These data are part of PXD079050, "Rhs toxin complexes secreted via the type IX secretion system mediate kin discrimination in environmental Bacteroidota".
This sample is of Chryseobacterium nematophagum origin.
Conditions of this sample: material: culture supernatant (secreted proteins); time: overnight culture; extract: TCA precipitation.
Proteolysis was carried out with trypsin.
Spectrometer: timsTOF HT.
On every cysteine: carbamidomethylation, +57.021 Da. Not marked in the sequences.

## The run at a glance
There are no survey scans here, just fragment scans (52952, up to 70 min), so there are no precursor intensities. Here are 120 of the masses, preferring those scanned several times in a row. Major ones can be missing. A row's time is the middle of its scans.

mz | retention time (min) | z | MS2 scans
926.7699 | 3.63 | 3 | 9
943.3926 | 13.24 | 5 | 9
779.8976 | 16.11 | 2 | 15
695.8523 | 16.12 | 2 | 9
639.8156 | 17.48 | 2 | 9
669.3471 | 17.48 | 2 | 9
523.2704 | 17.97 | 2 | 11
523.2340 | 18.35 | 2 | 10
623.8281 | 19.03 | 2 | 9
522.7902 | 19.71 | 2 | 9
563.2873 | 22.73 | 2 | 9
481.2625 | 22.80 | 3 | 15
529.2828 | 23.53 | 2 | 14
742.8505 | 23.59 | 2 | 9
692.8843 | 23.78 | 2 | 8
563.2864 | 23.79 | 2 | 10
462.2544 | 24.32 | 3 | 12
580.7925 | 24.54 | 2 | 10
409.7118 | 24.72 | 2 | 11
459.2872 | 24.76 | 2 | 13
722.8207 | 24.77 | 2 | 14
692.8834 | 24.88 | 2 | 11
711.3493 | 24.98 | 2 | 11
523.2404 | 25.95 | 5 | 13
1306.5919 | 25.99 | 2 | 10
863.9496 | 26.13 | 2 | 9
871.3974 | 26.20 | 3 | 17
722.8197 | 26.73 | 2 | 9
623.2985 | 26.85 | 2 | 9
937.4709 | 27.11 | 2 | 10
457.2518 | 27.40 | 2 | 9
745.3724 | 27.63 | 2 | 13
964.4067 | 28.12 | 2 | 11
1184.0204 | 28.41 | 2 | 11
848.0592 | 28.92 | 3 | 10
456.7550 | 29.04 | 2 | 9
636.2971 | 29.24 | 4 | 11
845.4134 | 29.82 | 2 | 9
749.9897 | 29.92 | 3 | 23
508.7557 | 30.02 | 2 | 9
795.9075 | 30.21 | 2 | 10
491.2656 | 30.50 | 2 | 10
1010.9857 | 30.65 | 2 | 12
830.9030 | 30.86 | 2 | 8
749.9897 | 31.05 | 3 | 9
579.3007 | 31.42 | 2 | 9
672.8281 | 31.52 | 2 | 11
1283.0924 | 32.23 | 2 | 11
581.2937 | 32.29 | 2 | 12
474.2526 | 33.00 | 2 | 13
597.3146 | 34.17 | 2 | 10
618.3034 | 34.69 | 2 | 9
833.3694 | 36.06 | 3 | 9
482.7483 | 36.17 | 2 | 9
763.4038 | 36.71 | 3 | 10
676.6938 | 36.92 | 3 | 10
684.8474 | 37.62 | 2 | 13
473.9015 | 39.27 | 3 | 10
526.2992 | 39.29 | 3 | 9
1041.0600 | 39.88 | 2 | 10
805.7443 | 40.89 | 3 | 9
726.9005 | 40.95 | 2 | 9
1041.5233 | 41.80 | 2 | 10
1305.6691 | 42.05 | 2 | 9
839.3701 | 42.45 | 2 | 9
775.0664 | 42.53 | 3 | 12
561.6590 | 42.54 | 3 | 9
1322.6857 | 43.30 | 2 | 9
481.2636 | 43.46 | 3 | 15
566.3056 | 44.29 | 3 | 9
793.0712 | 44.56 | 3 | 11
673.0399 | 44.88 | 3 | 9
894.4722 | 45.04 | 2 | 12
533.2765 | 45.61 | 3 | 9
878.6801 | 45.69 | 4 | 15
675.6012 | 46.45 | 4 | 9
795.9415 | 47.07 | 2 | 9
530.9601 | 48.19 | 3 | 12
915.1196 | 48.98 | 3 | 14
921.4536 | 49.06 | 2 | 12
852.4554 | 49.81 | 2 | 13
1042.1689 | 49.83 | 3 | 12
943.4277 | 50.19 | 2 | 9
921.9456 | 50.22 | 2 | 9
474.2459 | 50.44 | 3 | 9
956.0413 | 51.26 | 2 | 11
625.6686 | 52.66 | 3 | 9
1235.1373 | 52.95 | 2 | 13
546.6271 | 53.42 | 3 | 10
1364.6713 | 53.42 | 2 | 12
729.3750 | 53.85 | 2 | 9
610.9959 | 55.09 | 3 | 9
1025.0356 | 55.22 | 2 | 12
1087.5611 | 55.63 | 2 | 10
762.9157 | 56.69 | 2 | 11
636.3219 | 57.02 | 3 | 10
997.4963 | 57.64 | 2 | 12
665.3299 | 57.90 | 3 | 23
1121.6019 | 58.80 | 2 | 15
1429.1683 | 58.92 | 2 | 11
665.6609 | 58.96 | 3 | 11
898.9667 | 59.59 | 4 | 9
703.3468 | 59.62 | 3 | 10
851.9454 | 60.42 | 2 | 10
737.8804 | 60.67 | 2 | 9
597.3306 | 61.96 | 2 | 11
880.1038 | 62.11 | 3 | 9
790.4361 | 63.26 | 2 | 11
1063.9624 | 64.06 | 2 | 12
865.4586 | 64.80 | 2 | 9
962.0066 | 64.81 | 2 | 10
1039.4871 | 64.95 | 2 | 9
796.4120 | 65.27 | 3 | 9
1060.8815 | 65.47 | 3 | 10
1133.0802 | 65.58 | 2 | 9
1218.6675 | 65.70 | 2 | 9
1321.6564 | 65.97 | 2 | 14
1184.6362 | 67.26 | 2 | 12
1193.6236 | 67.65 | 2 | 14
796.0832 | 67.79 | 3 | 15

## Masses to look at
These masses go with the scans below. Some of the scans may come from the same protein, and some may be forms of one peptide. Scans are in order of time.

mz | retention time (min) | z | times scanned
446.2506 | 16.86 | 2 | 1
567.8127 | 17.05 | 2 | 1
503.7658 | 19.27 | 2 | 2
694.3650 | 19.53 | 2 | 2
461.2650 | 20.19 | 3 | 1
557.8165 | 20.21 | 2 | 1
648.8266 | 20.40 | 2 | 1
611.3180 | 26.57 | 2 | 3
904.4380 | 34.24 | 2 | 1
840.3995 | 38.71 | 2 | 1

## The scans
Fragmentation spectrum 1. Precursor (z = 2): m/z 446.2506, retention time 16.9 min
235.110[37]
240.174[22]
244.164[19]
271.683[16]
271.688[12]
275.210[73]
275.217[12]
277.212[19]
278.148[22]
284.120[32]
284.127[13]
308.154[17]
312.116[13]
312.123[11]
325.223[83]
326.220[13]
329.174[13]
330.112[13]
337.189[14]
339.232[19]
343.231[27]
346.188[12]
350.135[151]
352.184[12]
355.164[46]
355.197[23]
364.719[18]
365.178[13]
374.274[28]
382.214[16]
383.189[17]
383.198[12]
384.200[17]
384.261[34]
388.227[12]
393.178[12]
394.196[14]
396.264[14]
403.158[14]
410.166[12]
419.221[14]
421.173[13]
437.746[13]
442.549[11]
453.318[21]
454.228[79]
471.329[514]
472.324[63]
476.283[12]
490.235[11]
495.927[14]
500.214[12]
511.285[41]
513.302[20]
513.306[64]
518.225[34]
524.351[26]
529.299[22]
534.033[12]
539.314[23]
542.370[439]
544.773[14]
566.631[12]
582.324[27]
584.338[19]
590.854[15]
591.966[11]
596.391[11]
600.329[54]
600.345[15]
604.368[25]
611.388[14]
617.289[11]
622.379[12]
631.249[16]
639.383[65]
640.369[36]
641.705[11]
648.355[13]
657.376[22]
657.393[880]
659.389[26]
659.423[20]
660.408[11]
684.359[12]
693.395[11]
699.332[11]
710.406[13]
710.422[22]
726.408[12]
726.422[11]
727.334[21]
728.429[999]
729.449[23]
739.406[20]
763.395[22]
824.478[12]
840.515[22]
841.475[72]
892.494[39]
Explained peaks:
728.429  y7+
657.393  y6+
471.329  y4+
542.370  y5+
350.135  b3+
325.223  int PVK
275.210  y2+
639.383  y6-H2O+
355.164  int ADAP
235.110  b2+
640.369  y6-NH3+
518.225  b5+
374.274  y3+
710.422  y7-H2O+
453.318  y4-H2O+
364.719  y7++
396.264  int APVK
403.158  b4-H2O+
284.127  int DAP
421.173  b4+
500.214  b5-H2O+
271.688  y5++
393.178  a4+
617.289  b6+
Proposed sequence: YADAPVKK (very strong, 99%)
Source protein: OmpA family protein (D1632_04170, A0A3M7LHT4)

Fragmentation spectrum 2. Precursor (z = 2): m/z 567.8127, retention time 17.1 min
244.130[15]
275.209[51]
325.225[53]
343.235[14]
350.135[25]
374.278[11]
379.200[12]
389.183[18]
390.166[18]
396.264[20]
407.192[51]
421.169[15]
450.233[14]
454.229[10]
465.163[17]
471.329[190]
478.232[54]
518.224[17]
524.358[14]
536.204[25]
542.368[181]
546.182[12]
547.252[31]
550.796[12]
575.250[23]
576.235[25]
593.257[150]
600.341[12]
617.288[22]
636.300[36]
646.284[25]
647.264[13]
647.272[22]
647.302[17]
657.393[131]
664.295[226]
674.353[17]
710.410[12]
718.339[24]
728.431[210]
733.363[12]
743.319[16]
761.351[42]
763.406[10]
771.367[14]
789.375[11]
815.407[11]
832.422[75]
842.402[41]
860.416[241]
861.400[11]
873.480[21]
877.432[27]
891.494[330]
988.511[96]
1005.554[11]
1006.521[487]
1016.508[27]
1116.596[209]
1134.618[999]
Relative to scan 1, this peptide measures about 243.12 Da heavier. Shared peaks include that scan's y2+, y3+, y4+, y5+, y6+ and y7+. Moved by the same mass: scan 1's b2+ to 478.232 (b4+ here), b3+ to 593.257 (b5+ here), b4+ to 664.295 (b6+ here), b5+ to 761.351 (b7+ here), b6+ to 860.416 (b8+ here).
Explained peaks:
1134.618  p+
1006.521  y9+
891.494  y8+
860.416  b8+
664.295  b6+
728.431  y7+
471.329  y4+
542.368  y5+
593.257  b5+
657.393  y6+
988.511  b9+
832.422  a8+
478.232  b4+
325.225  int PVK
275.209  y2+
407.192  b3+
761.351  b7+
842.402  b8-H2O+
636.300  a6+
646.284  b6-H2O+
350.135  int DYA
576.235  b5-NH3+
575.250  b5-H2O+
873.480  y8-H2O+
396.264  int APVK
389.183  b3-H2O+
390.166  b3-NH3+
465.163  int DYAD
244.130  b2+
421.169  int YADA
450.233  a4+
647.264  b6-NH3+
379.200  a3+
374.278  y3+
Proposed sequence: KDYADAPVKK (very strong, 99%)
Source protein: OmpA family protein (D1632_04170, A0A3M7LHT4)

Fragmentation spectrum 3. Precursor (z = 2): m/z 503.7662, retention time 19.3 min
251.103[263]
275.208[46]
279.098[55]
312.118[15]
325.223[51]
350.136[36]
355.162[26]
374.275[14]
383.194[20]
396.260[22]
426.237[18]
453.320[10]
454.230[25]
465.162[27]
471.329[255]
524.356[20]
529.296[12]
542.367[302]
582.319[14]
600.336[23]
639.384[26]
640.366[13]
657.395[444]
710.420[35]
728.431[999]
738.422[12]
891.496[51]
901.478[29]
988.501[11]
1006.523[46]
Relative to scan 1, this peptide measures about 115.03 Da heavier. Shared peaks include that scan's y2+, y3+, y4+, y5+, y6+ and y7+. Shifted by that mass: that scan's b2+ to 350.136 (b3+ here), b3+ to 465.162 (b4+ here).
Explained peaks:
728.431  y7+
657.395  y6+
542.367  y5+
251.103  a2+
471.329  y4+
279.098  b2+
891.496  y8+
325.223  int PVK
1006.523  p+
275.208  y2+
350.136  b3+
710.420  y7-H2O+
465.162  b4+
355.162  int ADAP
639.384  y6-H2O+
396.260  int APVK
383.194  int DAPV
374.275  y3+
640.366  y6-NH3+
453.320  y4-H2O+
Proposed sequence: DYADAPVKK (very strong, 99%)
Source protein: OmpA family protein (D1632_04170, A0A3M7LHT4)

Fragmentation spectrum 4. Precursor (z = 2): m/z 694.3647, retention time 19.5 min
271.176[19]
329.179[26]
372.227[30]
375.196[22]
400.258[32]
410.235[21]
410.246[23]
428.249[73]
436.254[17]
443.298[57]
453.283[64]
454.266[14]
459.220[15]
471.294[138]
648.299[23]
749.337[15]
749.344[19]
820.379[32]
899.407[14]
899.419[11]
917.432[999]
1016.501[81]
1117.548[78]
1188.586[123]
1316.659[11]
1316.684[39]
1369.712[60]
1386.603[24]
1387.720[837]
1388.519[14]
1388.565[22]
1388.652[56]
Explained peaks:
917.432  y9+
1387.720  p+
471.294  b5+
1188.586  y12+
1016.501  y10+
1117.548  y11+
453.283  b5-H2O+
443.298  a5+
1316.684  y13+
400.258  int KATV
820.379  y8+
372.227  b4+
648.299  y6+
375.196  y3+
749.344  y7+
271.176  b3+
459.220  y9++
454.266  b5-NH3+
899.419  y9-H2O+
Proposed sequence: AKATVPATASDAER (very strong, 99%)
Source protein: OmpA family protein (D1632_04170, A0A3M7LHT4)

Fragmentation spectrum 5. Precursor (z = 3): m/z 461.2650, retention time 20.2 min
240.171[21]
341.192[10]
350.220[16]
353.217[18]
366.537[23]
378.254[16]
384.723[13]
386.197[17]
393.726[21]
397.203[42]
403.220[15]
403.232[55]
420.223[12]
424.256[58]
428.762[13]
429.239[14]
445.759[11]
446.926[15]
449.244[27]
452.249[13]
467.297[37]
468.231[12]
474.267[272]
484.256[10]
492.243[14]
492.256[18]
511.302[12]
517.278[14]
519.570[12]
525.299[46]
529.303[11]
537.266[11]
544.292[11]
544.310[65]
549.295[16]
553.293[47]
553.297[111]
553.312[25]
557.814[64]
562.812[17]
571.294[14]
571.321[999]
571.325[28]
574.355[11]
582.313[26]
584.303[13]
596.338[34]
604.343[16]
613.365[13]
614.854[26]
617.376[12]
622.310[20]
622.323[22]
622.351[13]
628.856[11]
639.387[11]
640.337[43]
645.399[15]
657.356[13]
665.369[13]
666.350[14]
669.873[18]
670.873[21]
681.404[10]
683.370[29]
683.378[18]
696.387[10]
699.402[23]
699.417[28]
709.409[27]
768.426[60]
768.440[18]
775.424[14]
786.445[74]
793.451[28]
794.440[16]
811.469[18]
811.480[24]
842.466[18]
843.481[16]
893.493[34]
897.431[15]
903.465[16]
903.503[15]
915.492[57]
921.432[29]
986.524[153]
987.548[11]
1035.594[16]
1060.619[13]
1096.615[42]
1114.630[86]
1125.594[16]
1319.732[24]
Explained peaks:
571.321  y5+
474.267  y4+
986.524  y9+
1114.630  y10+
786.445  y7+
557.814  y10++
915.492  y8+
403.232  y3+
1096.615  y10-H2O+
467.297  b5+
596.338  b6+
683.370  b7+
793.451  b8-H2O+
699.417  y6+
449.244  y8-H2O++
553.312  y5-H2O+
393.726  y7++
240.171  a3+
768.440  y7-H2O+
811.469  b8+
386.197  y3-NH3+
549.295  y10-NH3++
378.254  b4-H2O+
794.440  b8-NH3+
604.343  b12++
666.350  b7-NH3+
384.723  y7-H2O++
665.369  b7-H2O+
445.759  b9-H2O++
681.404  y6-H2O+
Proposed sequence: AT[Dehydrated]IKAESKPALDR (strong, 85%)
Source protein: OmpA family protein (D1632_04170, A0A3M7LHT4)

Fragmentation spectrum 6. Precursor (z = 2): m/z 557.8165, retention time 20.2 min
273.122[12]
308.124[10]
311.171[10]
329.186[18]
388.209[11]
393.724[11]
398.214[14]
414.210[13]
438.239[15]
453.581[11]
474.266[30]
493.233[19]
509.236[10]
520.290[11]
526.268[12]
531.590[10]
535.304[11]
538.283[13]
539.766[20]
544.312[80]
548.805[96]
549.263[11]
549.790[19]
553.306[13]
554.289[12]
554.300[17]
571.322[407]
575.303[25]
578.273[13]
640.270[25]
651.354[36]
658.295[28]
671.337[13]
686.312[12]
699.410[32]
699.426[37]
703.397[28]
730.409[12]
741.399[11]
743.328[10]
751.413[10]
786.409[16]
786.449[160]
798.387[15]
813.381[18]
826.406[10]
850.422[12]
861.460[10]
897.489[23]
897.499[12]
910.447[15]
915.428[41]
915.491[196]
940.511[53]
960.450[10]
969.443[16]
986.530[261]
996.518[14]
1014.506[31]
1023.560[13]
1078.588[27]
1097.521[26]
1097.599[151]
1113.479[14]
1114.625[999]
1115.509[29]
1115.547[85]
Compared with scan 5, this peptide measures about 267.15 Da lighter. Shared peaks include scan 5's y4+, y5+, y6+, y7+, y7++, y8+ and y9+. Shifted by that mass: that scan's b6+ to 329.186 (b3+ here), b8+ to 544.312 (b5+ here).
Explained peaks:
1114.625  p+
571.322  y5+
986.530  y9+
915.491  y8+
786.449  y7+
548.805  p-H2O++
544.312  b5+
940.511  b9+
699.410  y6+
474.266  y4+
897.489  y8-H2O+
329.186  b3+
553.306  y5-H2O+
273.122  y2-NH3+
554.289  y5-NH3+
393.724  y7++
311.171  b3-H2O+
Proposed sequence: KAESKPALDR (very strong, 99%)
Source protein: OmpA family protein (D1632_04170, A0A3M7LHT4)

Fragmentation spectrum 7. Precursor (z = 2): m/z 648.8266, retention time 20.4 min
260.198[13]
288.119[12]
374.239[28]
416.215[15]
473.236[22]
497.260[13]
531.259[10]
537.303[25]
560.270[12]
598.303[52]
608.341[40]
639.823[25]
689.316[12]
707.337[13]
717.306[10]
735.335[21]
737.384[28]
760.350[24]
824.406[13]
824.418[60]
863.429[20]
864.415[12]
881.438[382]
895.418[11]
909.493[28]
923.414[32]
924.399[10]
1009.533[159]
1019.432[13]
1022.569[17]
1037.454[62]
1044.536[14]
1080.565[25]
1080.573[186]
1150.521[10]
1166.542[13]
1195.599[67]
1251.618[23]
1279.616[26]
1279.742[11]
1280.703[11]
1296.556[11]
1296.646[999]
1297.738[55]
Explained peaks:
1296.646  p+
881.438  y8+
1009.533  y9+
1195.599  y11+
1037.454  b10+
824.418  y7+
598.303  y11++
608.341  y5+
923.414  b9+
737.384  y6+
374.239  y3+
1080.565  y10+
639.823  p-H2O++
537.303  y4+
760.350  b8+
473.236  b5+
863.429  y8-H2O+
416.215  b4+
260.198  y2+
864.415  y8-NH3+
689.316  b7+
560.270  b6+
288.119  b3+
895.418  a9+
Proposed sequence: TDAKGSEAYNLK (very strong, 99%)
Source protein: OmpA family protein (D1632_04170, A0A3M7LHT4)

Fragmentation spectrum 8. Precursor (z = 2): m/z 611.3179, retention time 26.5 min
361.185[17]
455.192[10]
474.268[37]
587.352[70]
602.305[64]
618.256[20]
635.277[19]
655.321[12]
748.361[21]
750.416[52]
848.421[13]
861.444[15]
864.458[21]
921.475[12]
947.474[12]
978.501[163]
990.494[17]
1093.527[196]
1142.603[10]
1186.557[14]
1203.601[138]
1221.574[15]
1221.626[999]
Explained peaks:
1221.626  p+
1093.527  y10+
978.501  y9+
587.352  y5+
602.305  p-H2O++
750.416  y6+
474.268  y4+
864.458  y7+
748.361  b7+
618.256  b6-NH3+
635.277  b6+
361.185  y3+
990.494  b9+
861.444  b8+
921.475  y8+
455.192  b5-NH3+
Proposed sequence: KDGGNYLLEGR (very strong, 99%)
Source protein: OmpA family protein (D1632_04170, A0A3M7LHT4)

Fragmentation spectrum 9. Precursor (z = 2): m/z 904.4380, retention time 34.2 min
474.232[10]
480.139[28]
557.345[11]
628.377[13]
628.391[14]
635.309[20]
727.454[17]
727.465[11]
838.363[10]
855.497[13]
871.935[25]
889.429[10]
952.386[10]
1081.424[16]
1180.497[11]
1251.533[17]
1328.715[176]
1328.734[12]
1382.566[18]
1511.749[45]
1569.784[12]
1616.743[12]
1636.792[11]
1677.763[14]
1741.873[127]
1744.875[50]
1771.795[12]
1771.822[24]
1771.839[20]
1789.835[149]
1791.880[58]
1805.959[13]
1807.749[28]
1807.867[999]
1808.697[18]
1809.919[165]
Explained peaks:
1807.867  p+
1382.566  y11+
1251.533  y10+
727.454  b7+
1081.424  y8+
628.391  b6+
557.345  b5+
1180.497  y9+
952.386  y7+
Proposed sequence: KVVVMAVEDM[Oxidation]NEWNK (strong, 90%)
Source protein: OmpA family protein (D1632_04170, A0A3M7LHT4)

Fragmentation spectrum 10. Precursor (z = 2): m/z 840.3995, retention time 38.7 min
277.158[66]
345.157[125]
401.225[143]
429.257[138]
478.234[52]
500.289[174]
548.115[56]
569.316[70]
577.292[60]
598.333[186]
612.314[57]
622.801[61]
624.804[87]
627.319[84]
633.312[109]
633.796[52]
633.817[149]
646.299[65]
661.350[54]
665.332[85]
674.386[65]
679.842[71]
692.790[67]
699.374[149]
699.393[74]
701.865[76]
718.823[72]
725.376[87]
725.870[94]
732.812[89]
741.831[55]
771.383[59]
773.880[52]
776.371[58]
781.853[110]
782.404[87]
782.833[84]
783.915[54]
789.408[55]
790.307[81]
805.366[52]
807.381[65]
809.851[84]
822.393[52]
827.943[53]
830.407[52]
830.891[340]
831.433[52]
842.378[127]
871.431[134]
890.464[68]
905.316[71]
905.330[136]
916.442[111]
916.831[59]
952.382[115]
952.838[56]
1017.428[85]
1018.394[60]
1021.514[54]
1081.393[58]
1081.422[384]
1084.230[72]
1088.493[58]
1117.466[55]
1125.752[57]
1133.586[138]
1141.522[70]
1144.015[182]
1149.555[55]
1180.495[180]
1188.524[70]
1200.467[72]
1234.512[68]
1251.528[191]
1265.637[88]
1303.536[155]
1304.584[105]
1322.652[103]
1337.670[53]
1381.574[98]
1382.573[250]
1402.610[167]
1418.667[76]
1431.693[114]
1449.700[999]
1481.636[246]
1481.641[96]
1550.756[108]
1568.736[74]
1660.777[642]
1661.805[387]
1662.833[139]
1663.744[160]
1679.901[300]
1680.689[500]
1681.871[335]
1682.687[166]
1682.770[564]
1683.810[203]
Against scan 9, the neutral mass is about 128.08 Da lighter. Recurring here: that scan's y7+, y8+, y9+, y10+ and y11+. Shifted by that mass: that scan's b5+ to 429.257 (b4+ here).
Explained peaks:
1081.422  y8+
1382.573  y11+
1251.528  y10+
1180.495  y9+
500.289  b5+
1402.610  b12-NH3+
429.257  b4+
952.382  y7+
781.853  y13-H2O++
1481.641  y12+
732.812  y12-NH3++
1017.428  y8-CH4SO+
1234.512  y10-NH3+
Proposed sequence: VVVMAVEDM[Oxidation]NEWNK (strong, 90%)
Source protein: OmpA family protein (D1632_04170, A0A3M7LHT4)

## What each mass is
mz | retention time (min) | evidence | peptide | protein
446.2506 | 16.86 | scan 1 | YADAPVKK | OmpA family protein (A0A3M7LHT4)
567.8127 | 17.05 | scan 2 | KDYADAPVKK | OmpA family protein (A0A3M7LHT4)
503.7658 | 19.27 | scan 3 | DYADAPVKK | OmpA family protein (A0A3M7LHT4)
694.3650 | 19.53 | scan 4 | AKATVPATASDAER | OmpA family protein (A0A3M7LHT4)
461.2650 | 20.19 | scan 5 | AT[Dehydrated]IKAESKPALDR | OmpA family protein (A0A3M7LHT4)
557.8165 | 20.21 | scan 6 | KAESKPALDR | OmpA family protein (A0A3M7LHT4)
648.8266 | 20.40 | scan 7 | TDAKGSEAYNLK | OmpA family protein (A0A3M7LHT4)
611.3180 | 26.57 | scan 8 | KDGGNYLLEGR | OmpA family protein (A0A3M7LHT4)
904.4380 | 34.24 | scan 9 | KVVVMAVEDM[Oxidation]NEWNK | OmpA family protein (A0A3M7LHT4)
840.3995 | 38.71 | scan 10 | VVVMAVEDM[Oxidation]NEWNK | OmpA family protein (A0A3M7LHT4)

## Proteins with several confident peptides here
- Scans 1, 2, 3, 4, 5, 6, 7, 8, 9 and 10: 10 peptides of OmpA family protein (D1632_04170, A0A3M7LHT4). These scans cover residues 361-373, 380-402, 433-446, 451-465 and 469-478 of its 497 residues.